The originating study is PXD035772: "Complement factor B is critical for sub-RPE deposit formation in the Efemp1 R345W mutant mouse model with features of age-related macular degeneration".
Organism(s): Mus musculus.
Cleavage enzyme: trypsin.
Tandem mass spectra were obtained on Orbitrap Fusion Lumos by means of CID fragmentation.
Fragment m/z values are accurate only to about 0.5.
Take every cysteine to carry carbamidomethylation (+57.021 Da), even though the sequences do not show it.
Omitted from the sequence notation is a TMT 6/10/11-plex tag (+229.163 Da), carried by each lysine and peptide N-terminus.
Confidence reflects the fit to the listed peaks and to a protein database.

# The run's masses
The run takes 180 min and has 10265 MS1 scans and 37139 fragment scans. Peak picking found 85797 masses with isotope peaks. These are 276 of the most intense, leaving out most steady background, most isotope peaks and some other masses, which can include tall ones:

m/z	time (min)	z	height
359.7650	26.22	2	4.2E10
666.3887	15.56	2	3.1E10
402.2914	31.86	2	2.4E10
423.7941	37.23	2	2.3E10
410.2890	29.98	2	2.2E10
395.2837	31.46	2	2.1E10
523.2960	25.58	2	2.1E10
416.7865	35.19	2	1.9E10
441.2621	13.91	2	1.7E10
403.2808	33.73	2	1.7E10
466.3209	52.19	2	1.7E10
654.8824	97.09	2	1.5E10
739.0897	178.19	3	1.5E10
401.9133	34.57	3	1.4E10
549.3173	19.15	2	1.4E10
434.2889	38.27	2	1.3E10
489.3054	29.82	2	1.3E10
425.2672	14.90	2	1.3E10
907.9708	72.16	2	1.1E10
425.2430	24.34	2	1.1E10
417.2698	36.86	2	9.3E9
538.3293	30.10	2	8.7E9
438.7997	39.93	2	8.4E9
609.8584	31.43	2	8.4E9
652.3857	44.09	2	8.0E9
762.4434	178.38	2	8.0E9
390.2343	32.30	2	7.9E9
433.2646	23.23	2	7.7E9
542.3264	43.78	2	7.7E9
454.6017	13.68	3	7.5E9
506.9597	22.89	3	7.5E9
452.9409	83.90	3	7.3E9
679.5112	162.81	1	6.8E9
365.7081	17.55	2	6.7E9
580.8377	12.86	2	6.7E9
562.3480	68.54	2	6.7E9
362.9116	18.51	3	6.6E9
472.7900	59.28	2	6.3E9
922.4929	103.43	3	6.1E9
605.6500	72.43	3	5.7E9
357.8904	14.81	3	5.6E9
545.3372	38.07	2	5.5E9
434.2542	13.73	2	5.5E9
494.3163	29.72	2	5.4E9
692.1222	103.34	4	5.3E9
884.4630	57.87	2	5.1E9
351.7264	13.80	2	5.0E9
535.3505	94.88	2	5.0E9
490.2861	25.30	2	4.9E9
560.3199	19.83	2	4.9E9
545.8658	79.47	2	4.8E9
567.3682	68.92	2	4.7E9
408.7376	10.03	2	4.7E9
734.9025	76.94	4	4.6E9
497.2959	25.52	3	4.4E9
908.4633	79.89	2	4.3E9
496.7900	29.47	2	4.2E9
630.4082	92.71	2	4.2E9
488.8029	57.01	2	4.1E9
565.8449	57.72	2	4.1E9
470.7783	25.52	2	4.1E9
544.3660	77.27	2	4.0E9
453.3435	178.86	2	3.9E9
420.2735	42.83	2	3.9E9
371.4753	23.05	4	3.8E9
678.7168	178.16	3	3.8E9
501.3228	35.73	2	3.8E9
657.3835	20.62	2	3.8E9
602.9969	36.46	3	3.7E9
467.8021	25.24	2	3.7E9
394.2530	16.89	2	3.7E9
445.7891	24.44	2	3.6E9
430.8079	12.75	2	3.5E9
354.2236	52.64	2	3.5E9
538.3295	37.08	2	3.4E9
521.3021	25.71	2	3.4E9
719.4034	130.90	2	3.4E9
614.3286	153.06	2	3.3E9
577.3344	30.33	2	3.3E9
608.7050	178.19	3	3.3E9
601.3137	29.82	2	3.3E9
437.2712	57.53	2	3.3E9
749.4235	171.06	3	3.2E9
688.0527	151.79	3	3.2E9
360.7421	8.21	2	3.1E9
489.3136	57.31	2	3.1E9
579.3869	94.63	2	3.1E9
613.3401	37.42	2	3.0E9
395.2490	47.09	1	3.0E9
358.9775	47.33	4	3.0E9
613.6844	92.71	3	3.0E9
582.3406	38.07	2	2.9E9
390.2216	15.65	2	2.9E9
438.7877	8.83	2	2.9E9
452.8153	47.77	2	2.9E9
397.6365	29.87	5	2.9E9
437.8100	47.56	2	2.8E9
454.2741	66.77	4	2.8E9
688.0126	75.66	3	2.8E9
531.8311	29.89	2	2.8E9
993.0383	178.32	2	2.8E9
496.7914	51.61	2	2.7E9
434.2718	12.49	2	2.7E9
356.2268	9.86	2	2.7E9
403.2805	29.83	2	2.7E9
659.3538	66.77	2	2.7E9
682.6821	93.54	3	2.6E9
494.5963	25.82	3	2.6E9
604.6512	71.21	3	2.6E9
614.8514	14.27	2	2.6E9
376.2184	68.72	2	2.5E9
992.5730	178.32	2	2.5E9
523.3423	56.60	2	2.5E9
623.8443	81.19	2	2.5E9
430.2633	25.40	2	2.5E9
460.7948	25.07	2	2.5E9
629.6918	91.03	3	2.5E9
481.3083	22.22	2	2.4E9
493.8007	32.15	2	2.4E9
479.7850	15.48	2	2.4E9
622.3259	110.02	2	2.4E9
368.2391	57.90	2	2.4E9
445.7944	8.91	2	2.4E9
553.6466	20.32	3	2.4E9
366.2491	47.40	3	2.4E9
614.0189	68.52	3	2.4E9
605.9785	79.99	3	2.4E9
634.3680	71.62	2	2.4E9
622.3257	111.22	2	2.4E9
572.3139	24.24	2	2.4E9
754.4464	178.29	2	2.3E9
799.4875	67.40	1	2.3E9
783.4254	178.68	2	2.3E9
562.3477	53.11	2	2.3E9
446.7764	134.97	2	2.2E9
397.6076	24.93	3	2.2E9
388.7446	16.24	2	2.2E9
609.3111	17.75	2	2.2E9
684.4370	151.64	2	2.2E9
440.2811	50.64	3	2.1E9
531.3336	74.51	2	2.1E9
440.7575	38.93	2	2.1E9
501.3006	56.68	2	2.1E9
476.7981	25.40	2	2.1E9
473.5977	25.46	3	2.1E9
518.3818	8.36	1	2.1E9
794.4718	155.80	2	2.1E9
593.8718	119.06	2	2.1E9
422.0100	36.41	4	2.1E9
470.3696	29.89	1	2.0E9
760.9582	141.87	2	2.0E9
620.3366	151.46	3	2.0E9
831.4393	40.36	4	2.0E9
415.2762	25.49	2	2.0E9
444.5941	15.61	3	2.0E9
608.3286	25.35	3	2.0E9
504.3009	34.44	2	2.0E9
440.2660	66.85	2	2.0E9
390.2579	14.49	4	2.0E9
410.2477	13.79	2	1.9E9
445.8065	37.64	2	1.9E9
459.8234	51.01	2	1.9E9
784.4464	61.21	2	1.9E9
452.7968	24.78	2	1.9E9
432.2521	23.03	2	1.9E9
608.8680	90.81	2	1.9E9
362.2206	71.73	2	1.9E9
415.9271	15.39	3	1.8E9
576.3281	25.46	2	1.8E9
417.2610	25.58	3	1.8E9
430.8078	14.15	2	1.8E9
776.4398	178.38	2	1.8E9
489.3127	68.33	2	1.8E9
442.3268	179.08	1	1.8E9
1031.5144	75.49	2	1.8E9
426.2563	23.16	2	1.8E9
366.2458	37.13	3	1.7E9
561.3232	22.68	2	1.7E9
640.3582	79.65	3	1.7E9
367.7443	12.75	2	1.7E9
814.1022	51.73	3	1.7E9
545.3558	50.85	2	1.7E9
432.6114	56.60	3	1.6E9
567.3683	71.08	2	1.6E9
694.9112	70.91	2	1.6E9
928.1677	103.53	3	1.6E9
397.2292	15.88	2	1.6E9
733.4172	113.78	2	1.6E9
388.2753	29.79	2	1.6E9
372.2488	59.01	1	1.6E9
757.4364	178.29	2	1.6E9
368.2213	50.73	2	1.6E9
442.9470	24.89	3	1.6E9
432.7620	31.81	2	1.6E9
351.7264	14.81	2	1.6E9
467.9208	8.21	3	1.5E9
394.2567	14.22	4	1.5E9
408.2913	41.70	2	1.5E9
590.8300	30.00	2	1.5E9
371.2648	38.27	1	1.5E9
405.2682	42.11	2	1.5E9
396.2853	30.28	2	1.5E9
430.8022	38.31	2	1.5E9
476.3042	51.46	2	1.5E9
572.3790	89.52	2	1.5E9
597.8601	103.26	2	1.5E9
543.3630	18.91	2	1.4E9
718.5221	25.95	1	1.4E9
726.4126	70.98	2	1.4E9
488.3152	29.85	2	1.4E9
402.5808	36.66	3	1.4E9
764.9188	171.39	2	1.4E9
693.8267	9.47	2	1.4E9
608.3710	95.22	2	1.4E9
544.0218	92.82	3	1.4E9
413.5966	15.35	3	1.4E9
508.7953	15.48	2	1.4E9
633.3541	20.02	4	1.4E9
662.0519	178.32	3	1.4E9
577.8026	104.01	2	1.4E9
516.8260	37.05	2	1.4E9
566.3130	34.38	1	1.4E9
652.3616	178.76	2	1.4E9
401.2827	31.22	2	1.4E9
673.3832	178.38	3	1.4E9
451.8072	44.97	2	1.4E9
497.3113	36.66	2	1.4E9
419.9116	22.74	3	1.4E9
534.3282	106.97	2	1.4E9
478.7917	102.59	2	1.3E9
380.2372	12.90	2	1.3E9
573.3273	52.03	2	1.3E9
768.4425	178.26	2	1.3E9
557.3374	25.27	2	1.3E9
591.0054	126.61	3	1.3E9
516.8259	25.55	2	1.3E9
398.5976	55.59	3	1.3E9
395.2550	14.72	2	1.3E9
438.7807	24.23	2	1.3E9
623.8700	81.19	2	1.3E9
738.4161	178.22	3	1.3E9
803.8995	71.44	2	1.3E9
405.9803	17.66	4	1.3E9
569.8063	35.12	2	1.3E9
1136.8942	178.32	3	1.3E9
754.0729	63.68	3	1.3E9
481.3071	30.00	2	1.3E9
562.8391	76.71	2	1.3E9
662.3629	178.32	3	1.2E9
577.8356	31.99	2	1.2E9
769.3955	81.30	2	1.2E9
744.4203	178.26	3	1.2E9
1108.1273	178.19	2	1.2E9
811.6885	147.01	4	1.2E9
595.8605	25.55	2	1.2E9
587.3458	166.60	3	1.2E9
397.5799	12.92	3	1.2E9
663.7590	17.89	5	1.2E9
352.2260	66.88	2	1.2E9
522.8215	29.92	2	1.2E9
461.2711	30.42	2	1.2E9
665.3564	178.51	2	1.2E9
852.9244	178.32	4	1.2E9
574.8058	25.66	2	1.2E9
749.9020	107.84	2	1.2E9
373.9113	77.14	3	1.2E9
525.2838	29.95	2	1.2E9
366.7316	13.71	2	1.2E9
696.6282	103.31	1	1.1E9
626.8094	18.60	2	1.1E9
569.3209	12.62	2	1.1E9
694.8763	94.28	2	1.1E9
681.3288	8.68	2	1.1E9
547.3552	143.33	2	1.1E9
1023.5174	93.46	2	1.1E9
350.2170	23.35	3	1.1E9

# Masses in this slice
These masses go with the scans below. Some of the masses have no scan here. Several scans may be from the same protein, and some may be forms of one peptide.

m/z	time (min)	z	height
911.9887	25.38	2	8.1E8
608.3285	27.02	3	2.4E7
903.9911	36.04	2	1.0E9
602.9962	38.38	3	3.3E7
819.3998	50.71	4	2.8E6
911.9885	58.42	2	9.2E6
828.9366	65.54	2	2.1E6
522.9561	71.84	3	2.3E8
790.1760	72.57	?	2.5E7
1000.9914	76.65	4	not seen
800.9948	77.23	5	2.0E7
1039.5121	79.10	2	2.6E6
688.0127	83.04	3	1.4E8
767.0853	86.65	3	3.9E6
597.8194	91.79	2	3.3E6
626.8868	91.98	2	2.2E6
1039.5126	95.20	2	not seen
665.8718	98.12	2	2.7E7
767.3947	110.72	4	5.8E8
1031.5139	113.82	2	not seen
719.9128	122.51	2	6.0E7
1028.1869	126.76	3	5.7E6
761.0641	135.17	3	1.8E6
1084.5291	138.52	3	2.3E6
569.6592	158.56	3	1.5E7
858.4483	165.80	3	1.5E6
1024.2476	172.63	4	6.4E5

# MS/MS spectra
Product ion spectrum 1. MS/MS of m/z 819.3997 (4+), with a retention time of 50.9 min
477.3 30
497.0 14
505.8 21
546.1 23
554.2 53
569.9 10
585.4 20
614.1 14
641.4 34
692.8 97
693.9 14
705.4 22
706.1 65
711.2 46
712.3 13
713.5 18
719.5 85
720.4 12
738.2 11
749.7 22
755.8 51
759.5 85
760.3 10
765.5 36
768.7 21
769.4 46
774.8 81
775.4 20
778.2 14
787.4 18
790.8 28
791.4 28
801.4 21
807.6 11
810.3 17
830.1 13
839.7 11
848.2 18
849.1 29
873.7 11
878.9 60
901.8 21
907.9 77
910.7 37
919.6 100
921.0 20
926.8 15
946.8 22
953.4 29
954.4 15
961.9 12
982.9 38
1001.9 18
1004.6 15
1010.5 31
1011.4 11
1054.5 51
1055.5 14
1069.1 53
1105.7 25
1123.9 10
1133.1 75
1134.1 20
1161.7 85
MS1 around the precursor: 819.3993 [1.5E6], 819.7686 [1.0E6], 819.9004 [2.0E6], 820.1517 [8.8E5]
Peptide matches:
1. GHRGFSGLQGPP[+15.9949]GSP[+15.9949]GSP[+15.9949]GEQGPSGASGPAGPR - 0.60
2. GHRGFSGLQGP[+15.9949]P[+15.9949]GSPGSP[+15.9949]GEQGPSGASGPAGPR - 0.10
These differ only in where the modification sits.
From: Collagen alpha-1(I) chain (Col1a1, P11087), if the peptide is right
Identified fragments (first sequence): [(919.6, "b17 2+"), (1161.7, "b22 2+"), (719.5, "y16 2+"), (774.8, "b22 3+"), (907.9, "b27 3+"), (1133.1, "b21 2+"), (878.9, "b26 3+"), (1069.1, "b20 2+"), (554.2, "y6"), (755.8, "b21 3+"), (769.4, "y9"), (982.9, "b30 3+"), (641.4, "y7"), (1010.5, "y12"), (953.4, "y11"), (585.4, "b9 2+"), (848.2, "y19 2+"), (954.4, "y11 iso1"), (1004.6, "b19 2+"), (614.1, "b10 2+"), (1011.4, "y12 iso1"), (569.9, "y13 2+")]

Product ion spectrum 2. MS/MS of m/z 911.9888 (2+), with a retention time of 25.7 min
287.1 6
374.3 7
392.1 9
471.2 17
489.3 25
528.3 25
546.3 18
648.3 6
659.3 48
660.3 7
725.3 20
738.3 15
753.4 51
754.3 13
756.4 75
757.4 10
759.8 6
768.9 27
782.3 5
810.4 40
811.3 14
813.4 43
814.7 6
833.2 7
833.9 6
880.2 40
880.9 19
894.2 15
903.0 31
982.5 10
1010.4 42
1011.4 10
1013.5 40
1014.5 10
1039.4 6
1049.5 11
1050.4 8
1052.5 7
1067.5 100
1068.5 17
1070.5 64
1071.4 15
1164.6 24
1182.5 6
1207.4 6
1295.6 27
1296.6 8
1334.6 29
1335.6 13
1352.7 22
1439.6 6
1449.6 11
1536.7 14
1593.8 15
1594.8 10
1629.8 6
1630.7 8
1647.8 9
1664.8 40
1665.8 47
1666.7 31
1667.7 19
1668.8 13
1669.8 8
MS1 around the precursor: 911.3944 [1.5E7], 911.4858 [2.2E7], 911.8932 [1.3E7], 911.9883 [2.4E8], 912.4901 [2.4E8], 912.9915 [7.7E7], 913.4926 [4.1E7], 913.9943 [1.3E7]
Peptide matches:
1. GPSGPQGP[+15.9949]SGPP[+15.9949]GP[+15.9949]K - 0.75
From: Collagen alpha-1(I) chain (Col1a1, P11087), if the peptide is right
Identified fragments: [(1067.5, "b10"), (756.4, "y5"), (1070.5, "y9"), (753.4, "b6"), (659.3, "y4"), (813.4, "y6"), (1010.4, "b9"), (1013.5, "y8"), (810.4, "b7"), (903.0, "p-H2O 2+"), (1334.6, "b13"), (768.9, "y14 2+"), (1295.6, "y11"), (528.3, "b4"), (489.3, "y2"), (1164.6, "b11"), (1352.7, "y12"), (725.3, "a6"), (546.3, "y3"), (1068.5, "b10 iso1"), (471.2, "b3"), (738.3, "y5-H2O"), (1071.4, "y9 iso1"), (1536.7, "y14"), (811.3, "b7 iso1"), (1335.6, "b13 iso1"), (754.3, "b6 iso1"), (1049.5, "b10-H2O"), (982.5, "a9"), (1011.4, "b9 iso1"), (757.4, "y5 iso1"), (1014.5, "y8 iso1"), (1050.4, "b10-H2O iso1"), (1296.6, "y11 iso1"), (1052.5, "y9-H2O"), (660.3, "y4 iso1"), (648.3, "y11 2+"), (287.1, "b1"), (759.8, "y14-H2O 2+"), (1439.6, "y13")]

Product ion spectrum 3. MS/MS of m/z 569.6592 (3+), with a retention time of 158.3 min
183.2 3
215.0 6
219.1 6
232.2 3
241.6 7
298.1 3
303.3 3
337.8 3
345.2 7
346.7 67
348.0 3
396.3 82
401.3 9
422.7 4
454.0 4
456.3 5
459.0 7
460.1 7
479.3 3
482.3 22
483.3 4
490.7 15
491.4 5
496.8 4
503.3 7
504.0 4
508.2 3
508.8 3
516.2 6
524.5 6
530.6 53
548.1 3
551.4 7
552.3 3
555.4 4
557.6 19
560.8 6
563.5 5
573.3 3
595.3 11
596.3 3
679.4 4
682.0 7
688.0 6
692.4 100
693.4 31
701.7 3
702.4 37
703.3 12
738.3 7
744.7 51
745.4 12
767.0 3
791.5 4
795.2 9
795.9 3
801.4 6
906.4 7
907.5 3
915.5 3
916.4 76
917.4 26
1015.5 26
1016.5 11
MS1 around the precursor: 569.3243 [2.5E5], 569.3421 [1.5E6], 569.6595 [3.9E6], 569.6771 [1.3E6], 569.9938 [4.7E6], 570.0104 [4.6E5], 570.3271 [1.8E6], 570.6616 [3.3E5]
Peptide matches:
1. TELEVDVPLHLGR - 0.99
From: Polyunsaturated fatty acid (12S)/(13S)-lipoxygenase, epidermal-type (Alox12e, P55249)
Identified fragments: [(692.4, "y6"), (396.3, "y7 2+"), (916.4, "b6"), (346.7, "y6 2+"), (702.4, "b4"), (693.4, "y6 iso1"), (917.4, "b6 iso1"), (1015.5, "b7"), (482.3, "y4"), (703.3, "b4 iso1"), (1016.5, "b7 iso1"), (595.3, "y5"), (401.3, "b5 2+"), (345.2, "y3"), (241.6, "y4 2+"), (738.3, "b11 2+"), (503.3, "y9 2+"), (906.4, "y8"), (682.0, "b10 2+"), (801.4, "b5"), (215.0, "y2-NH3"), (483.3, "y4 iso1"), (791.5, "y7"), (907.5, "y8 iso1"), (573.3, "b3"), (596.3, "y5 iso1"), (508.2, "b7 2+"), (232.2, "y2"), (767.0, "b12 2+")]

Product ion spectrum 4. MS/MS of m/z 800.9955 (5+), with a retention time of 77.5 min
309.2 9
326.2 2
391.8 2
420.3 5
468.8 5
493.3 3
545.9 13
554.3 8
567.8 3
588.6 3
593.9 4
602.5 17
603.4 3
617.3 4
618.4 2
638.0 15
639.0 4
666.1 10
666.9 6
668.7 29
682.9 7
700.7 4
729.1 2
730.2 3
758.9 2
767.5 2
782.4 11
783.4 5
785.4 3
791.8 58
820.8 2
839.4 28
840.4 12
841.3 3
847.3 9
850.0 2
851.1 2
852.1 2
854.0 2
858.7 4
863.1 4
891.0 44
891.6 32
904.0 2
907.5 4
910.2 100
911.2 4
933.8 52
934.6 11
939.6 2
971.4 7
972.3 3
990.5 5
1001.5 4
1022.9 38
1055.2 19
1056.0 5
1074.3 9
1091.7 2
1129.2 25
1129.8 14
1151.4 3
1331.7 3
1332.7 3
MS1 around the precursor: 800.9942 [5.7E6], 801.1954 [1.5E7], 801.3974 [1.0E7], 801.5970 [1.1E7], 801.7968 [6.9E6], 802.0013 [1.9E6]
Peptide matches:
1. GPP[+15.9949]GPMGPPGLAGPP[+15.9949]GESGREGSP[+15.9949]GAEGSP[+15.9949]GRDGAP[+15.9949]GAK - 0.25
From: Collagen alpha-1(I) chain (Col1a1, P11087), if the peptide is right
Identified fragments: [(910.2, "y27 3+"), (933.8, "y28 3+"), (891.0, "y26 3+"), (1022.9, "y31 3+"), (839.4, "b7"), (1055.2, "y32 3+"), (602.5, "b11 2+"), (545.9, "b10 2+"), (840.4, "b7 iso1"), (782.4, "b6"), (666.1, "y12 2+"), (309.2, "y4 2+"), (554.3, "b4"), (783.4, "b6 iso1"), (617.3, "y4"), (593.9, "y10 2+"), (1331.7, "b13"), (1332.7, "b13 iso1"), (851.1, "y16 2+"), (618.4, "y4 iso1")]

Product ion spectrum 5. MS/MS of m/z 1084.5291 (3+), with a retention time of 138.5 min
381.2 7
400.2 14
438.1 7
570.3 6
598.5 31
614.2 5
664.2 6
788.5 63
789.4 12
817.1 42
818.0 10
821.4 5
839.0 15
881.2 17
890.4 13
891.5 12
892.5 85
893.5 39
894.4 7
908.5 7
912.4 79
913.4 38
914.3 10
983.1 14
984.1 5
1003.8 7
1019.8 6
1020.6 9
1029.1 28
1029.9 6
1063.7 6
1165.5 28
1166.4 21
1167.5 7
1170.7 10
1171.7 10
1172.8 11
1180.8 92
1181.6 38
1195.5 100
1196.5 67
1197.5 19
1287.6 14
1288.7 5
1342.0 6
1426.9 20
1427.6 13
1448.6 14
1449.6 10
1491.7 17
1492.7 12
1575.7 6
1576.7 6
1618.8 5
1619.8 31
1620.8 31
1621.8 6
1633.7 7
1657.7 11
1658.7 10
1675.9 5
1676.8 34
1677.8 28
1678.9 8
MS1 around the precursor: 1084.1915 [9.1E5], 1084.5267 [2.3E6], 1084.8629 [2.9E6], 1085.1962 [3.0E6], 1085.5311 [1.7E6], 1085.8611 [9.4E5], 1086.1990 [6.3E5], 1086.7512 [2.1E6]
Peptide matches:
1. GLP[+15.9949]GPPGAP[+15.9949]GPQGFQGPPGEPGEPGGSGPMGPR - 0.25
2. GLP[+15.9949]GPP[+15.9949]GAPGPQGFQGPPGEPGEPGGSGPMGPR - 0.05
3. GLPGPP[+15.9949]GAP[+15.9949]GPQGFQGPPGEPGEPGGSGPMGPR - 0.05
These differ only in where the modification sits.
From: Collagen alpha-1(I) chain (Col1a1, P11087), if the peptide is right
Identified fragments (first sequence): [(1195.5, "y13"), (1180.8, "y25 2+"), (892.5, "b8"), (912.4, "y10"), (1196.5, "y13 iso1"), (788.5, "y17 2+"), (817.1, "y18 2+"), (893.5, "b8 iso1"), (913.4, "y10 iso1"), (1676.8, "b16"), (598.5, "y13 2+"), (1619.8, "b15"), (1620.8, "b15 iso1"), (1677.8, "b16 iso1"), (1029.1, "b20 2+"), (1426.9, "y31 2+"), (1491.7, "b14"), (881.2, "y19 2+"), (839.0, "b16 2+"), (983.1, "y21 2+"), (1287.6, "b12"), (400.2, "b2"), (1492.7, "b14 iso1"), (1170.7, "b23 2+"), (1575.7, "y17"), (570.3, "b4"), (1576.7, "y17 iso1"), (614.2, "y6"), (1288.7, "b12 iso1"), (821.4, "b7")]

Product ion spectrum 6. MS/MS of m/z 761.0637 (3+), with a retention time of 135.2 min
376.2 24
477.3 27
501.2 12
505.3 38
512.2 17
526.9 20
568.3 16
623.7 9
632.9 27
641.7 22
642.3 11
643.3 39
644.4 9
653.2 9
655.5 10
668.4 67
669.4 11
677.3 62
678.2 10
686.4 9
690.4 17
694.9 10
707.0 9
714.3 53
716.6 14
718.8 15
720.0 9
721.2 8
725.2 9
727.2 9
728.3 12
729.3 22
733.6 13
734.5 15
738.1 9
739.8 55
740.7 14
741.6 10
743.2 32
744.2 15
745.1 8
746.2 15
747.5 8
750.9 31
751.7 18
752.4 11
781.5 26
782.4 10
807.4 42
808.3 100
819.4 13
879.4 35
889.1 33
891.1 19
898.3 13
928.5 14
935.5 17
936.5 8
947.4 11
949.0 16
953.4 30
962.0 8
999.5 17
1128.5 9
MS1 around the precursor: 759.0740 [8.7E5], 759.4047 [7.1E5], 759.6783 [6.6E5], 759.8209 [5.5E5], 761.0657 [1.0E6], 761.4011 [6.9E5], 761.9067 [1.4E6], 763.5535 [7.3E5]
Peptide matches:
1. VGDLHSDVTEAM[+15.9949]LYEK - 0.99
From: a variant or close relative of Polyadenylate-binding protein 1 (Pabpc1, P29341)
Identified fragments: [(668.4, "y3"), (677.3, "b11 2+"), (807.4, "b13 2+"), (505.3, "y2"), (889.1, "b14 2+"), (750.9, "b12 2+"), (953.4, "b7 or b15 2+"), (632.9, "b10-H2O 2+ or y14 3+"), (477.3, "b7 2+"), (781.5, "y4"), (376.2, "y1"), (526.9, "b8 2+"), (891.1, "y13 2+"), (935.5, "b7-H2O"), (999.5, "y6"), (928.5, "y5"), (501.2, "b3"), (669.4, "y3 iso1"), (782.4, "y4 iso1"), (1128.5, "y7"), (936.5, "b7-H2O iso1")]

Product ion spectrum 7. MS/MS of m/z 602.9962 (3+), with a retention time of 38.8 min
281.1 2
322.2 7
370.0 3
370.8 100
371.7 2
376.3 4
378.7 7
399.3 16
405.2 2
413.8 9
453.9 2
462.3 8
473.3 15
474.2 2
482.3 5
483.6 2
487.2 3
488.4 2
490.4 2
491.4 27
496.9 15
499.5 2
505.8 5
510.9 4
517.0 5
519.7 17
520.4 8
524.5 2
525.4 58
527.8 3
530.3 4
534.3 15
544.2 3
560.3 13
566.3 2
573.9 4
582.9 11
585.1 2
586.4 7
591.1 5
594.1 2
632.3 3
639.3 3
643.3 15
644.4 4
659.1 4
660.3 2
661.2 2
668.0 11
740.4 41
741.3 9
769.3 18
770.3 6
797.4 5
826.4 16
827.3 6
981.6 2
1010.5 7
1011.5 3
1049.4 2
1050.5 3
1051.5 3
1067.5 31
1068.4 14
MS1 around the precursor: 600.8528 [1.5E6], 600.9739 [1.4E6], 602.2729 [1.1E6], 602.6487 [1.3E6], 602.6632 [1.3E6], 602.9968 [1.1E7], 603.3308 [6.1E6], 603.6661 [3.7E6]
Peptide matches:
1. GP[+15.9949]SGPQGPSGPP[+15.9949]GPK - 0.70
From: Collagen alpha-1(I) chain (Col1a1, P11087), if the peptide is right
Identified fragments: [(370.8, "y5 2+"), (525.4, "b10-H2O 2+"), (740.4, "y5"), (1067.5, "b10"), (491.4, "y8 2+"), (769.3, "b6"), (519.7, "y9 2+"), (826.4, "b7"), (399.3, "y6 2+"), (534.3, "b10 2+"), (643.3, "y4"), (473.3, "y2"), (496.9, "b9-H2O 2+"), (1068.4, "b10 iso1"), (668.0, "b13 2+"), (582.9, "b11 2+"), (413.8, "b7 2+"), (741.3, "y5 iso1"), (462.3, "b8 2+"), (1010.5, "b9"), (322.2, "y4 2+"), (770.3, "b6 iso1"), (827.3, "b7 iso1"), (797.4, "y6"), (505.8, "b9 2+"), (644.4, "y4 iso1"), (376.3, "y1"), (530.3, "y3"), (544.2, "b4"), (1011.5, "b9 iso1"), (639.3, "b12 2+"), (1050.5, "b10-NH3"), (487.2, "b3"), (632.3, "y11 2+"), (1049.4, "b10-H2O"), (981.6, "y8"), (474.2, "y2 iso1")]

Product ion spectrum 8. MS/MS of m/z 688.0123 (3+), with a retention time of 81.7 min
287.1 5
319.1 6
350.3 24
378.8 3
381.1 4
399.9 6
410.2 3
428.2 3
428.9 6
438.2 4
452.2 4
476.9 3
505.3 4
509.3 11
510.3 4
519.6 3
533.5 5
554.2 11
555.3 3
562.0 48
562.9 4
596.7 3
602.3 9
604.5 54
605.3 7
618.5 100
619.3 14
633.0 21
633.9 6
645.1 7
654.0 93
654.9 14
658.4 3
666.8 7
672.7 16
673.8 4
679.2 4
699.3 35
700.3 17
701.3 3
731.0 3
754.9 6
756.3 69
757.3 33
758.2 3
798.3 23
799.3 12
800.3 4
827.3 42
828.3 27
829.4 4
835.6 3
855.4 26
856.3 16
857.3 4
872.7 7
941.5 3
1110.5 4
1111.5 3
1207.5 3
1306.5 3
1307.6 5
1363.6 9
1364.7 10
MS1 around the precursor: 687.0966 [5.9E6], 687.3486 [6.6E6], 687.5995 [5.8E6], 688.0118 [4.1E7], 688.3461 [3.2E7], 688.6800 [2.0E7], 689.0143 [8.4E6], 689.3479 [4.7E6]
Peptide matches:
1. GPP[+15.9949]GPM[+15.9949]GPP[+15.9949]GLAGPPGESGR - 0.45
2. GPP[+15.9949]GP[+15.9949]MGPP[+15.9949]GLAGPPGESGR - 0.25
These differ only in where the modification sits.
From: Collagen alpha-1(I) chain (Col1a1, P11087), if the peptide is right
Identified fragments (first sequence): [(618.5, "b11 2+"), (654.0, "b12 2+"), (756.3, "y8"), (604.5, "y13 2+"), (562.0, "b10 2+"), (827.3, "y9"), (699.3, "y7"), (757.3, "y8 iso1"), (828.3, "y9 iso1"), (855.4, "b7"), (350.3, "y7 2+"), (798.3, "b6"), (633.0, "y14 2+"), (700.3, "y7 iso1"), (856.3, "b7 iso1"), (799.3, "b6 iso1"), (554.2, "b4"), (602.3, "y6"), (1363.6, "b13"), (754.9, "y16 2+"), (319.1, "y3"), (287.1, "b1"), (505.3, "y5"), (1110.5, "y12"), (731.0, "b14 2+"), (378.8, "y8 2+"), (555.3, "b4 iso1"), (1306.5, "b12"), (1111.5, "y12 iso1"), (1207.5, "y13")]

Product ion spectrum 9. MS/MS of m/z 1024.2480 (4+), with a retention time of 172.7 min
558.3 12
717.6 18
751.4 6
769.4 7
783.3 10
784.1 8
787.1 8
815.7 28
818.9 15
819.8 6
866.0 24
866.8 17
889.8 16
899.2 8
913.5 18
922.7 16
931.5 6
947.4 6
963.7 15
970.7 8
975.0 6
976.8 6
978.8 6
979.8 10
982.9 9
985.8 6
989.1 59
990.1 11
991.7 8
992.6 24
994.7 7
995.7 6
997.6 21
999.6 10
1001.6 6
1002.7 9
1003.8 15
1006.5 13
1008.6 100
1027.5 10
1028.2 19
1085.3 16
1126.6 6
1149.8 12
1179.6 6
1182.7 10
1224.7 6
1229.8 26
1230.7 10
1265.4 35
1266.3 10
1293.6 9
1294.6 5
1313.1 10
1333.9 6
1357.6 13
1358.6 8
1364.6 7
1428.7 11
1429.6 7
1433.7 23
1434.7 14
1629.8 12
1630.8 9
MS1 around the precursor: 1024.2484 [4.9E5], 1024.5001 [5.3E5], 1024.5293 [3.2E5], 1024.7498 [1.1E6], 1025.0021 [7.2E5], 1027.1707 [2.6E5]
Peptide matches:
1. AAADLM[+15.9949]TYCDAHACEDPLITPVPTSENPFREK - 0.90
From: Guanine nucleotide-binding protein G(I)/G(S)/G(O) subunit gamma-3 (Gng3, P63216)
Identified fragments: [(1265.4, "y20 2+ or y31 3+"), (815.7, "y12 2+"), (1229.8, "y19 2+"), (866.0, "y13 2+"), (1433.7, "y10"), (717.6, "y10 2+"), (889.8, "y21 3+ or b14-H2O 2+"), (922.7, "y14 2+"), (1085.3, "y17 2+"), (818.9, "b13 2+"), (963.7, "b15 2+"), (1434.7, "y10 iso1"), (1357.6, "b10"), (1629.8, "y12"), (1149.8, "y18 2+"), (558.3, "b4"), (1428.7, "b11"), (783.3, "b12 2+"), (1182.7, "b19 2+"), (1027.5, "y16 2+"), (1630.8, "y12 iso1"), (1358.6, "b10 iso1"), (1429.6, "b11 iso1"), (1333.9, "y21 2+"), (1001.6, "y6-H2O"), (1179.6, "y28 3+")]

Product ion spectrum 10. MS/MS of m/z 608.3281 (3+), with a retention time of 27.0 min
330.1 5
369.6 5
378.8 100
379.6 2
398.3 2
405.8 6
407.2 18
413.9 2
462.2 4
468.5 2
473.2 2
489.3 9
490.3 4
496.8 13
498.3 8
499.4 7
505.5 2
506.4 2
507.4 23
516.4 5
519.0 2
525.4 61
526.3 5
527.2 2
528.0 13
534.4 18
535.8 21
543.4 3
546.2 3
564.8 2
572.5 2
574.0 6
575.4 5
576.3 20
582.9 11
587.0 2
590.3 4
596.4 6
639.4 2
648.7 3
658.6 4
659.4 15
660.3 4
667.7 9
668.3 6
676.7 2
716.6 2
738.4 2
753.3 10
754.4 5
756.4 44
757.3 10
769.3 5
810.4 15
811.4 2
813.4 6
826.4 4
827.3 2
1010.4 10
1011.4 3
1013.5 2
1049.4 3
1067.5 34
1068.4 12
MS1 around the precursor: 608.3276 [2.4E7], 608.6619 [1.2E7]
Peptide matches:
1. GPSGPQGP[+15.9949]SGPP[+15.9949]GP[+15.9949]K - 0.75
From: Collagen alpha-1(I) chain (Col1a1, P11087), if the peptide is right
Identified fragments: [(378.8, "y5 2+"), (525.4, "b10-H2O 2+"), (756.4, "y5"), (1067.5, "b10"), (507.4, "y8 2+"), (535.8, "y9 2+"), (534.4, "b10 2+"), (407.2, "y6 2+"), (810.4, "b7"), (659.4, "y4"), (496.8, "b9-H2O 2+"), (1068.4, "b10 iso1"), (582.9, "b11 2+"), (757.3, "y5 iso1"), (753.3, "b6"), (1010.4, "b9"), (489.3, "y2"), (667.7, "b13 2+ or y12-H2O 2+"), (813.4, "y6"), (405.8, "b7 2+"), (330.1, "y4 2+"), (754.4, "b6 iso1"), (462.2, "b8 2+"), (660.3, "y4 iso1"), (490.3, "y2 iso1"), (1011.4, "b9 iso1"), (546.2, "y3"), (811.4, "b7 iso1"), (1013.5, "y8")]

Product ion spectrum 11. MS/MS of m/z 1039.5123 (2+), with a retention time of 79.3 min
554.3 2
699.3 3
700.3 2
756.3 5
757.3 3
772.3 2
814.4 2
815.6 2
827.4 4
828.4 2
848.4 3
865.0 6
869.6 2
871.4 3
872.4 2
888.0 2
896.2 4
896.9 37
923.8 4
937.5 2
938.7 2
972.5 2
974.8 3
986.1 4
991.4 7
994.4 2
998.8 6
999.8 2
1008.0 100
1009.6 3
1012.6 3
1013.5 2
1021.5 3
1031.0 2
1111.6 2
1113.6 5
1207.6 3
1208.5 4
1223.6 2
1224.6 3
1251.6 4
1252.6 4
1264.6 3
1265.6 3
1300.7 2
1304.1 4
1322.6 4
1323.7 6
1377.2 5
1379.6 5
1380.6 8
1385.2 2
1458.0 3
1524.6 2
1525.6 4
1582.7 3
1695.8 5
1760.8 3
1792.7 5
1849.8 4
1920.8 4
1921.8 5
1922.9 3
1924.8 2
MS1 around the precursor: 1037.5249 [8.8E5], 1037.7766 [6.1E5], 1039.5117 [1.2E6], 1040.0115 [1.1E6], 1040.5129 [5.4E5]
Peptide matches:
1. GPP[+15.9949]GP[+15.9949]M[+15.9949]GPP[+15.9949]GLAGPPGESGR - 0.35
From: Collagen alpha-1(I) chain (Col1a1, P11087), if the peptide is right
Identified fragments: [(756.3, "y8"), (1379.6, "b13"), (1322.6, "b12"), (827.4, "y9"), (1251.6, "b11"), (699.3, "y7"), (871.4, "b7"), (1264.6, "y14"), (1207.6, "y13"), (828.4, "y9 iso1"), (1223.6, "a11"), (1524.6, "y16"), (814.4, "b6"), (554.3, "b4")]

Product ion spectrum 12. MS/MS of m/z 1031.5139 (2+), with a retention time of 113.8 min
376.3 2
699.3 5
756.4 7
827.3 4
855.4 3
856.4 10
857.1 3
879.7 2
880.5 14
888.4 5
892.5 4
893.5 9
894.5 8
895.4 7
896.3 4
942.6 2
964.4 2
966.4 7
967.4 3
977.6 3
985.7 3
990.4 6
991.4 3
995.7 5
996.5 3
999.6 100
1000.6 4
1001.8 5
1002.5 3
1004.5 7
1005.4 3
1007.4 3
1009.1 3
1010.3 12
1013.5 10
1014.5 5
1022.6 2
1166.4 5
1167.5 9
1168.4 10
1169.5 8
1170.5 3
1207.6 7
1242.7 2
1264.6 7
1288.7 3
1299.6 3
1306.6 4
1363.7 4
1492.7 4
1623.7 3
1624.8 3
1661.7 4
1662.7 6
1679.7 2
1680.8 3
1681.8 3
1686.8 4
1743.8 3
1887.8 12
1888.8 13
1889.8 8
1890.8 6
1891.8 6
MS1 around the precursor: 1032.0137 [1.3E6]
Peptide matches:
1. GP[+15.9949]P[+15.9949]GPMGPP[+15.9949]GLAGPPGESGR - 0.20
2. GPP[+15.9949]GPM[+15.9949]GPP[+15.9949]GLAGPPGESGR - 0.10
These differ only in where the modification sits.
From: Collagen alpha-1(I) chain (Col1a1, P11087), if the peptide is right
Identified fragments (first sequence): [(1888.8, "b19 iso1"), (1887.8, "b19"), (756.4, "y8"), (1264.6, "y14"), (1662.7, "y18"), (699.3, "y7"), (888.4, "y19 2+"), (1363.7, "b13"), (827.3, "y9"), (1306.6, "b12"), (1492.7, "y16"), (855.4, "b7"), (1743.8, "b17"), (1288.7, "b12-H2O"), (1022.6, "p-H2O 2+")]

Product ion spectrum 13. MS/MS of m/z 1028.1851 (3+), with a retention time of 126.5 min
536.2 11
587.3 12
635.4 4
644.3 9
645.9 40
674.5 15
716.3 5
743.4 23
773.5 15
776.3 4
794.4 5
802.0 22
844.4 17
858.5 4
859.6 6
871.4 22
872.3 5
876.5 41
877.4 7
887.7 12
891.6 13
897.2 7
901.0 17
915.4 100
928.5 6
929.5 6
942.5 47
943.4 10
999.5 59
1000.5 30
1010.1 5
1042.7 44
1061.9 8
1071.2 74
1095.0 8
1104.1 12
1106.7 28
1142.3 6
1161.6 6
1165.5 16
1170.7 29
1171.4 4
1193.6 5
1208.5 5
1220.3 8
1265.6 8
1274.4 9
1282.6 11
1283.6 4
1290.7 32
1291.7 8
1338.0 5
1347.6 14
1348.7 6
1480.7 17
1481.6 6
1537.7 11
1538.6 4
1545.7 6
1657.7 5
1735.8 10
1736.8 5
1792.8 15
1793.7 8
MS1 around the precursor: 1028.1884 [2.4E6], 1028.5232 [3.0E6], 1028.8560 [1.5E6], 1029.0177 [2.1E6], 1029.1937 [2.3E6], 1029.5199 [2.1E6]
Peptide matches:
1. GNDGAVGAAGP[+15.9949]P[+15.9949]GPTGP[+15.9949]TGP[+15.9949]P[+15.9949]GFP[+15.9949]GAVGAK - 0.40
From: Collagen alpha-1(I) chain (Col1a1, P11087), if the peptide is right
Identified fragments: [(1071.2, "y21 2+"), (999.5, "b10"), (942.5, "b9"), (1042.7, "y20 2+"), (876.5, "b18 2+"), (1000.5, "b10 iso1"), (1170.7, "y24 2+"), (1106.7, "y22 2+"), (743.4, "b6"), (802.0, "y15 2+"), (871.4, "b8"), (844.4, "y7"), (901.0, "y17 2+"), (1480.7, "b15"), (674.5, "y5"), (773.5, "y14 2+"), (1537.7, "b16"), (1282.6, "b13"), (943.4, "b9 iso1"), (644.3, "b5"), (1220.3, "y25 2+"), (1265.6, "b13-NH3"), (1545.7, "y14"), (1161.6, "y10"), (1142.3, "y23 2+"), (1481.6, "b15 iso1"), (1208.5, "b12-NH3"), (872.3, "b8 iso1"), (1283.6, "b13 iso1"), (1538.6, "b16 iso1")]

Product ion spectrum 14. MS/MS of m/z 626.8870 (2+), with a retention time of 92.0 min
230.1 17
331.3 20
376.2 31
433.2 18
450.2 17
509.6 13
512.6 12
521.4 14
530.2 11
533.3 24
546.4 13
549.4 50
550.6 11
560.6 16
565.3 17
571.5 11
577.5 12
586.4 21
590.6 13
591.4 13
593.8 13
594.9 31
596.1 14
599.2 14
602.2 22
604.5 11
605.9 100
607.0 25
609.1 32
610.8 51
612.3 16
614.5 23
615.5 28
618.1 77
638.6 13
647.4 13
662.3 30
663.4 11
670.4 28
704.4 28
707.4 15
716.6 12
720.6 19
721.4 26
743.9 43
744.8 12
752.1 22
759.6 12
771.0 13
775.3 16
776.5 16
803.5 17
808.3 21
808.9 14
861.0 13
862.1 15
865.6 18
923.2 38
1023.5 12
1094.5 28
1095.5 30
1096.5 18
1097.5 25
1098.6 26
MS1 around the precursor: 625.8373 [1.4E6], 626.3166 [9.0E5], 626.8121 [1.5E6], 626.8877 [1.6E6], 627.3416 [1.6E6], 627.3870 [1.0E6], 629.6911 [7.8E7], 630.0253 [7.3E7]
Peptide matches:
1. GYVGTLGK - 0.99
From: Echinoderm microtubule-associated protein-like 5 (Eml5, Q8BQM8)
Identified fragments: [(618.1, "p-H2O 2+"), (549.4, "b3"), (376.2, "y1"), (704.4, "y5"), (433.2, "y2"), (803.5, "y6"), (450.2, "b2"), (707.4, "b5"), (521.4, "a3"), (546.4, "y3"), (647.4, "y4")]

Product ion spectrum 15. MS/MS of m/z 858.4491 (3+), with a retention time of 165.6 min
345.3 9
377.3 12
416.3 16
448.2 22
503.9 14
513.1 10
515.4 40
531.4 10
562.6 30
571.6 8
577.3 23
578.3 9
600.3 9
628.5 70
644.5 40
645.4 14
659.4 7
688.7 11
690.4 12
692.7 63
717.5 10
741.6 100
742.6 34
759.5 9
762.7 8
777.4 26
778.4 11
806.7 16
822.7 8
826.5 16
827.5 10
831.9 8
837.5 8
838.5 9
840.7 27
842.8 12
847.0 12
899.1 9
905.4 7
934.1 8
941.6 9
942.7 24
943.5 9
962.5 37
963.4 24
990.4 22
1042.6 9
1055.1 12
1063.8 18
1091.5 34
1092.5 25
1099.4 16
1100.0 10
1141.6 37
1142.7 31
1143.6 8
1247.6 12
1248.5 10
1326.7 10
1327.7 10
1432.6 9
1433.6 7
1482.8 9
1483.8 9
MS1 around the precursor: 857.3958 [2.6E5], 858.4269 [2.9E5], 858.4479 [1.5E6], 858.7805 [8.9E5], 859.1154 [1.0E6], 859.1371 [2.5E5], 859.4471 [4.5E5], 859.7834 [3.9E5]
Peptide matches:
1. VSDLPLSTVGQGVEGQSLEASDR - 0.99
From: G-protein coupled receptor 179 (Gpr179, E9PY61)
Identified fragments: [(741.6, "b5 or b13 2+"), (692.7, "b12 2+"), (644.5, "b4"), (962.5, "y9"), (1141.6, "b9"), (1091.5, "y10"), (777.4, "y7"), (1092.5, "y10 iso1"), (942.7, "b17 2+"), (963.4, "y9 iso1"), (577.3, "y5"), (448.2, "y4"), (1063.8, "b19 2+"), (416.3, "b2"), (1099.4, "b20 2+"), (806.7, "b14 2+"), (645.4, "b4 iso1"), (377.3, "y3"), (1247.6, "y12"), (690.4, "y6"), (688.7, "y13 2+"), (778.4, "y7 iso1"), (1327.7, "b11 iso1"), (1248.5, "y12 iso1"), (531.4, "b3"), (1326.7, "b11"), (1432.6, "y14"), (899.1, "b16 2+"), (1483.8, "b13 iso1"), (1042.6, "b8"), (941.6, "b7"), (1482.8, "b13"), (578.3, "y5 iso1"), (759.5, "y7-H2O"), (571.6, "b9 2+"), (1433.6, "y14 iso1"), (905.4, "y8")]

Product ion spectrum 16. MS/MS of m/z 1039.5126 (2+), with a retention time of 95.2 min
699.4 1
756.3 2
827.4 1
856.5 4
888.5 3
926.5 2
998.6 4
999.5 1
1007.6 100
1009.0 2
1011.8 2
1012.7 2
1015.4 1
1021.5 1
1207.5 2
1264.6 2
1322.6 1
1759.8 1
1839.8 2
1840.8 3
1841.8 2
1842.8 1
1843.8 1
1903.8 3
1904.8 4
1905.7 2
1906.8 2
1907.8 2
Peptide matches:
1. GPP[+15.9949]GP[+15.9949]M[+15.9949]GPP[+15.9949]GLAGPPGESGR - 0.15
2. GP[+15.9949]P[+15.9949]GPM[+15.9949]GPP[+15.9949]GLAGPPGESGR - 0.15
These differ only in where the modification sits.
From: Collagen alpha-1(I) chain (Col1a1, P11087), if the peptide is right
Identified fragments (first sequence): [(1904.8, "b19 iso1"), (1903.8, "b19"), (756.3, "y8"), (827.4, "y9"), (699.4, "y7"), (1322.6, "b12")]

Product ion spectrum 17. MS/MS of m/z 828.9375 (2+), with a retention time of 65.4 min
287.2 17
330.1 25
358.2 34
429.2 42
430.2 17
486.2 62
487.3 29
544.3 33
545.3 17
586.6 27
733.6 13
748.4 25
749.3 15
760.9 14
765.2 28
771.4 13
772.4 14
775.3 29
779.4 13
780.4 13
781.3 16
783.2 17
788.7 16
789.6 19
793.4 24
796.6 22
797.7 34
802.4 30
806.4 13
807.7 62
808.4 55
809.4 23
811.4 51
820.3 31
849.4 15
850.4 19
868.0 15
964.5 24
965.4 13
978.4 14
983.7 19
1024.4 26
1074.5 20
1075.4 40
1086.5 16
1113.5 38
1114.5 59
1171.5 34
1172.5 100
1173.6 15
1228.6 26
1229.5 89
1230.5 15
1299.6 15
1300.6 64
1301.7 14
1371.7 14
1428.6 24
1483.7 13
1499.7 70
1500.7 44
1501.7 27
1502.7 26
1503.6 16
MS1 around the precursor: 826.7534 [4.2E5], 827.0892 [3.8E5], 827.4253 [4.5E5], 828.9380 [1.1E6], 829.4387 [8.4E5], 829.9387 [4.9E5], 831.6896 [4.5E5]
Peptide matches:
1. GAAGPPGATGFP[+15.9949]GAAGR - 0.65
From: Collagen alpha-1(I) chain (Col1a1, P11087), if the peptide is right
Identified fragments: [(486.2, "b4"), (808.4, "b8"), (429.2, "b3"), (1113.5, "b11"), (1171.5, "y13"), (358.2, "b2"), (544.3, "y6"), (820.3, "p-H2O 2+"), (1228.6, "y14"), (748.4, "y8"), (330.1, "a2"), (809.4, "b8 iso1"), (1074.5, "y12"), (287.2, "b1"), (430.2, "b3 iso1"), (749.3, "y8 iso1"), (849.4, "y9"), (1299.6, "y15"), (780.4, "a8")]

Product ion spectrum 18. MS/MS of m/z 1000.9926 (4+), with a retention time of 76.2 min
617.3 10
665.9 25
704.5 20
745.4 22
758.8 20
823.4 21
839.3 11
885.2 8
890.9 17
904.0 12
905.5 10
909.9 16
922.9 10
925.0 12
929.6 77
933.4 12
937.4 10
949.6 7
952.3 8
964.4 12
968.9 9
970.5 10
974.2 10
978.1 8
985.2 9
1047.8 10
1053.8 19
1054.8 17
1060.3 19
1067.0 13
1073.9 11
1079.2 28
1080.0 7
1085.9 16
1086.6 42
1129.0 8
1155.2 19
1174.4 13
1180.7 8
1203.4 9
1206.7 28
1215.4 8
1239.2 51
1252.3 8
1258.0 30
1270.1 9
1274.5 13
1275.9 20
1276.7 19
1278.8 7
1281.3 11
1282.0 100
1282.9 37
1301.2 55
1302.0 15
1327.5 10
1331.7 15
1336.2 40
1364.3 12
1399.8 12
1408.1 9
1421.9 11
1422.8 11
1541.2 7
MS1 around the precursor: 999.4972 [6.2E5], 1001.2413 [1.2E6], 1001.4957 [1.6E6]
Peptide matches:
1. GPPGPMGPP[+15.9949]GLAGP[+15.9949]PGESGREGSP[+15.9949]GAEGSP[+15.9949]GRDGAP[+15.9949]GAK - 0.30
From: Collagen alpha-1(I) chain (Col1a1, P11087), if the peptide is right
Identified fragments: [(1239.2, "y38 3+"), (1086.6, "b33 3+"), (1079.2, "b21 2+ or y33 3+"), (665.9, "y12 2+"), (745.4, "y6"), (823.4, "b7"), (890.9, "y26 3+"), (909.9, "y27 3+"), (1331.7, "b13"), (1274.5, "b12"), (1174.4, "y36 3+"), (1364.3, "y27 2+"), (617.3, "y4"), (922.9, "y18 2+"), (1408.1, "b29 2+"), (1541.2, "y31 2+")]

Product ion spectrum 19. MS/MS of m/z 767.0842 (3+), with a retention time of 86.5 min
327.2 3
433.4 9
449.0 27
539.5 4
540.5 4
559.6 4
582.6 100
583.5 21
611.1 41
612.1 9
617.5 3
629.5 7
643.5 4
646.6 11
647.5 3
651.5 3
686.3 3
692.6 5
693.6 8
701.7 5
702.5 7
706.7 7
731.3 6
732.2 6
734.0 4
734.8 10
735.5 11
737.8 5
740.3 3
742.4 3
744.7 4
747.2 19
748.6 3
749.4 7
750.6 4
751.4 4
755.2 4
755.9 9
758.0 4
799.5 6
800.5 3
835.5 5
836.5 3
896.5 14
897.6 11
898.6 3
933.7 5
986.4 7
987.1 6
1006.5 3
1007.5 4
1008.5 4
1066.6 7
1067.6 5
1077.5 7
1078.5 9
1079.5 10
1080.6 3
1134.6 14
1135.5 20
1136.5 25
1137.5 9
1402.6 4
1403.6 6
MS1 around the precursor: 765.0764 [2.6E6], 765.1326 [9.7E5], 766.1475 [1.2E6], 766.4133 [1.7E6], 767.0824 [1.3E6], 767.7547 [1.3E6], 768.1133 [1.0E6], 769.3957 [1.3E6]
Peptide matches:
1. VGPP[+15.9949]GPSGNAGPP[+15.9949]GPP[+15.9949]GPVGK - 0.65
From: Collagen alpha-1(I) chain (Col1a1, P11087), if the peptide is right
Identified fragments: [(582.6, "y10 2+"), (611.1, "y11 2+"), (449.0, "y7 2+"), (1136.5, "b11"), (896.5, "y7"), (646.6, "y12 2+"), (897.6, "y7 iso1"), (1079.5, "b10"), (1137.5, "b11 iso1"), (433.4, "y2"), (693.6, "b14-H2O 2+"), (702.5, "b14 2+"), (629.5, "y4"), (1066.6, "y9"), (799.5, "y6"), (1403.6, "b14"), (1067.6, "y9 iso1"), (540.5, "b10 2+"), (800.5, "y6 iso1"), (1080.6, "b10 iso1"), (686.3, "y5"), (617.5, "b12 2+")]

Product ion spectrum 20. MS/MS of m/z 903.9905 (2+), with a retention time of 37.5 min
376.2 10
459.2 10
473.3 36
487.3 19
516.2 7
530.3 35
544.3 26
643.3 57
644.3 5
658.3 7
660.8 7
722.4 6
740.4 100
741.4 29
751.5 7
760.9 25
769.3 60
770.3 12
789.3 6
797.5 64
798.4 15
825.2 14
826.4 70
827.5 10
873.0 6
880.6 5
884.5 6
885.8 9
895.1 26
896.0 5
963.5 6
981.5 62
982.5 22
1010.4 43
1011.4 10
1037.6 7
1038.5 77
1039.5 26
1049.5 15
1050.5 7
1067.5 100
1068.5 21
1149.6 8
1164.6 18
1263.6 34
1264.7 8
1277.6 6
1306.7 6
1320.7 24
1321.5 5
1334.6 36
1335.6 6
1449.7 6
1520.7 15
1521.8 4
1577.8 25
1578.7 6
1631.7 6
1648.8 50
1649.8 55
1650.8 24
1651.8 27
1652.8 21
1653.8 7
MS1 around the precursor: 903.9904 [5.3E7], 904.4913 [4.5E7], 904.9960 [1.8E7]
Peptide matches:
1. GP[+15.9949]SGPQGPSGPP[+15.9949]GPK - 0.75
From: Collagen alpha-1(I) chain (Col1a1, P11087), if the peptide is right
Identified fragments: [(1067.5, "b10"), (740.4, "y5"), (1038.5, "y9"), (826.4, "b7"), (797.5, "y6"), (981.5, "y8"), (769.3, "b6"), (643.3, "y4"), (1010.4, "b9"), (473.3, "y2"), (1334.6, "b13"), (530.3, "y3"), (1263.6, "y11"), (544.3, "b4"), (895.1, "p-H2O 2+"), (1039.5, "y9 iso1"), (760.9, "y14 2+"), (1320.7, "y12"), (982.5, "y8 iso1"), (1068.5, "b10 iso1"), (487.3, "b3"), (1164.6, "b11"), (1520.7, "y14"), (1049.5, "b10-H2O"), (798.4, "y6 iso1"), (770.3, "b6 iso1"), (459.2, "a3"), (376.2, "y1"), (1011.4, "b9 iso1"), (827.5, "b7 iso1"), (1264.7, "y11 iso1"), (1149.6, "y10-NH3"), (516.2, "a4"), (660.8, "y12 2+"), (722.4, "y5-H2O"), (884.5, "y7"), (1306.7, "a13"), (1335.6, "b13 iso1"), (1277.6, "b12"), (963.5, "y8-H2O"), (644.3, "y4 iso1"), (1321.5, "y12 iso1"), (1521.8, "y14 iso1")]

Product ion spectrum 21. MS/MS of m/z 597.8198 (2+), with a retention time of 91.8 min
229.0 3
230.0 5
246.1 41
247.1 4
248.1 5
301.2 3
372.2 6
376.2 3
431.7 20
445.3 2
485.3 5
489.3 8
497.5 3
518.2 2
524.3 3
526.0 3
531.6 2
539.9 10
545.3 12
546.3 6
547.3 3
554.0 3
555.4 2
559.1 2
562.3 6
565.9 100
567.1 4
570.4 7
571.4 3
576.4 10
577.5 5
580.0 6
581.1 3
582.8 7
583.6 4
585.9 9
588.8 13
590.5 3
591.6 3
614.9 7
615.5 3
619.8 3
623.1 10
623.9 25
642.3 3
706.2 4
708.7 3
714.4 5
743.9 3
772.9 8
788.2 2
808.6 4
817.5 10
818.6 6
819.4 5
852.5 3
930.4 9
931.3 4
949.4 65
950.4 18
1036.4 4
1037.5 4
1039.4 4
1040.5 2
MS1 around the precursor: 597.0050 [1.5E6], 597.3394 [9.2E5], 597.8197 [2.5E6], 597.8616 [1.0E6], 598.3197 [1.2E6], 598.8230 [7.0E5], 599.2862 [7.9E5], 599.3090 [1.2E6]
Peptide matches: no confident match

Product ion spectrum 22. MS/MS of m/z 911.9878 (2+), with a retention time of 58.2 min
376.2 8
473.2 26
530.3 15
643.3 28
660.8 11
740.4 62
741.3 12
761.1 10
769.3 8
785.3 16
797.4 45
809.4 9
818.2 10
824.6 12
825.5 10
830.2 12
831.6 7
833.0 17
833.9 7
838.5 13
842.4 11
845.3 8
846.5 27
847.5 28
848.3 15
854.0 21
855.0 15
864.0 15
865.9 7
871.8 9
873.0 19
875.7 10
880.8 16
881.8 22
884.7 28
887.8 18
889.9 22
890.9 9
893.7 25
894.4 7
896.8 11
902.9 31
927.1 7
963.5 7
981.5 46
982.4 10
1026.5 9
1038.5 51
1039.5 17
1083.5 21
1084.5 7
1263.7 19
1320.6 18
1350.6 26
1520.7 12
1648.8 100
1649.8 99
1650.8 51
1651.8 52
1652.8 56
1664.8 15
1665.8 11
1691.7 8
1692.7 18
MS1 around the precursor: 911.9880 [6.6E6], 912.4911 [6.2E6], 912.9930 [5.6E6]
Peptide matches:
1. GP[+15.9949]SGP[+15.9949]QGPSGPP[+15.9949]GPK - 0.65
From: Collagen alpha-1(I) chain (Col1a1, P11087), if the peptide is right
Identified fragments: [(740.4, "y5"), (1038.5, "y9"), (981.5, "y8"), (797.4, "y6"), (902.9, "p-H2O 2+"), (643.3, "y4"), (473.2, "y2"), (1350.6, "b13"), (1083.5, "b10"), (1039.5, "y9 iso1"), (785.3, "b6"), (530.3, "y3"), (741.3, "y5 iso1"), (842.4, "b7"), (982.4, "y8 iso1"), (1026.5, "b9"), (376.2, "y1"), (963.5, "y8-H2O"), (1084.5, "b10 iso1")]

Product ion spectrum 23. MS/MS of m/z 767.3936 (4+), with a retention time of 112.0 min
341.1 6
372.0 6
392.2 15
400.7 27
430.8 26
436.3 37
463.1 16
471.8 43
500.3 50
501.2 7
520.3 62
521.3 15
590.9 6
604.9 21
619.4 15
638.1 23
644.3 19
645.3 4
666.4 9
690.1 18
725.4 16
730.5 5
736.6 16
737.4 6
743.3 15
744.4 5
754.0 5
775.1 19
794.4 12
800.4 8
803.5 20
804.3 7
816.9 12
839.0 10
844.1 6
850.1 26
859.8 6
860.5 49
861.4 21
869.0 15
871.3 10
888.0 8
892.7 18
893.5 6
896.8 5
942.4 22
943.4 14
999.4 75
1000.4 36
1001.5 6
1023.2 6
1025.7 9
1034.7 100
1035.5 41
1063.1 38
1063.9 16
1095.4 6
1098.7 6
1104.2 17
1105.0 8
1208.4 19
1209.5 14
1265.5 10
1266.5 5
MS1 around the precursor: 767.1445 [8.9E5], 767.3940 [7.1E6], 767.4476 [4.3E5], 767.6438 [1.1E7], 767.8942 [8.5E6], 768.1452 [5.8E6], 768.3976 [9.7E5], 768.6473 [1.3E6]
Peptide matches: unknown

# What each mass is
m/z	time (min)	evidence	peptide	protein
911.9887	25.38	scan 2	GPSGPQGP[+15.9949]SGPP[+15.9949]GP[+15.9949]K (uncertain)	Col1a1, if the peptide is right
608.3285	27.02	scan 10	GPSGPQGP[+15.9949]SGPP[+15.9949]GP[+15.9949]K (uncertain)	Col1a1, if the peptide is right
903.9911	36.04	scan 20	GP[+15.9949]SGPQGPSGPP[+15.9949]GPK (uncertain)	Col1a1, if the peptide is right
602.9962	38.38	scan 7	GP[+15.9949]SGPQGPSGPP[+15.9949]GPK (uncertain)	Col1a1, if the peptide is right
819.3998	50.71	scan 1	GHRGFSGLQGPP[+15.9949]GSP[+15.9949]GSP[+15.9949]GEQGPSGASGPAGPR (uncertain)	Col1a1, if the peptide is right
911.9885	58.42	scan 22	GP[+15.9949]SGP[+15.9949]QGPSGPP[+15.9949]GPK (uncertain)	Col1a1, if the peptide is right
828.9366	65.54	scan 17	GAAGPPGATGFP[+15.9949]GAAGR (uncertain)	Col1a1, if the peptide is right
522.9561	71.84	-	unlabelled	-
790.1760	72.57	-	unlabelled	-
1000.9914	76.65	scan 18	GPPGPMGPP[+15.9949]GLAGP[+15.9949]PGESGREGSP[+15.9949]GAEGSP[+15.9949]GRDGAP[+15.9949]GAK (only a guess)	Col1a1, if the peptide is right
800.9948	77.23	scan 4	GPP[+15.9949]GPMGPPGLAGPP[+15.9949]GESGREGSP[+15.9949]GAEGSP[+15.9949]GRDGAP[+15.9949]GAK (only a guess)	Col1a1, if the peptide is right
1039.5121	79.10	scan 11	GPP[+15.9949]GP[+15.9949]M[+15.9949]GPP[+15.9949]GLAGPPGESGR (only a guess)	Col1a1, if the peptide is right
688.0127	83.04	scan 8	GPP[+15.9949]GPM[+15.9949]GPP[+15.9949]GLAGPPGESGR (only a guess)	Col1a1, if the peptide is right
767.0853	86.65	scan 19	VGPP[+15.9949]GPSGNAGPP[+15.9949]GPP[+15.9949]GPVGK (uncertain)	Col1a1, if the peptide is right
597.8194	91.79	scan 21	unlabelled	-
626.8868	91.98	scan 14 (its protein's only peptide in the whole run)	GYVGTLGK	Eml5 (rests on one peptide)
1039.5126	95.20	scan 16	GPP[+15.9949]GP[+15.9949]M[+15.9949]GPP[+15.9949]GLAGPPGESGR (only a guess)	Col1a1, if the peptide is right
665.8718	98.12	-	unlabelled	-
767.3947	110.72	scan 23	unlabelled	-
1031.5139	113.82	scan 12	GP[+15.9949]P[+15.9949]GPMGPP[+15.9949]GLAGPPGESGR (only a guess)	Col1a1, if the peptide is right
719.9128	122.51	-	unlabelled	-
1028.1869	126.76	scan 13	GNDGAVGAAGP[+15.9949]P[+15.9949]GPTGP[+15.9949]TGP[+15.9949]P[+15.9949]GFP[+15.9949]GAVGAK (only a guess)	Col1a1, if the peptide is right
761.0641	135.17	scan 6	VGDLHSDVTEAM[+15.9949]LYEK	a variant or close relative of Pabpc1
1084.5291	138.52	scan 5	GLP[+15.9949]GPPGAP[+15.9949]GPQGFQGPPGEPGEPGGSGPMGPR (only a guess)	Col1a1, if the peptide is right
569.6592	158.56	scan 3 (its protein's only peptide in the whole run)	TELEVDVPLHLGR	Alox12e (rests on one peptide)
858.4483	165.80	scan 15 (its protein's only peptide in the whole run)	VSDLPLSTVGQGVEGQSLEASDR	Gpr179 (rests on one peptide)
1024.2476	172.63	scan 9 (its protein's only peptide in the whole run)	AAADLM[+15.9949]TYCDAHACEDPLITPVPTSENPFREK	Gng3 (rests on one peptide)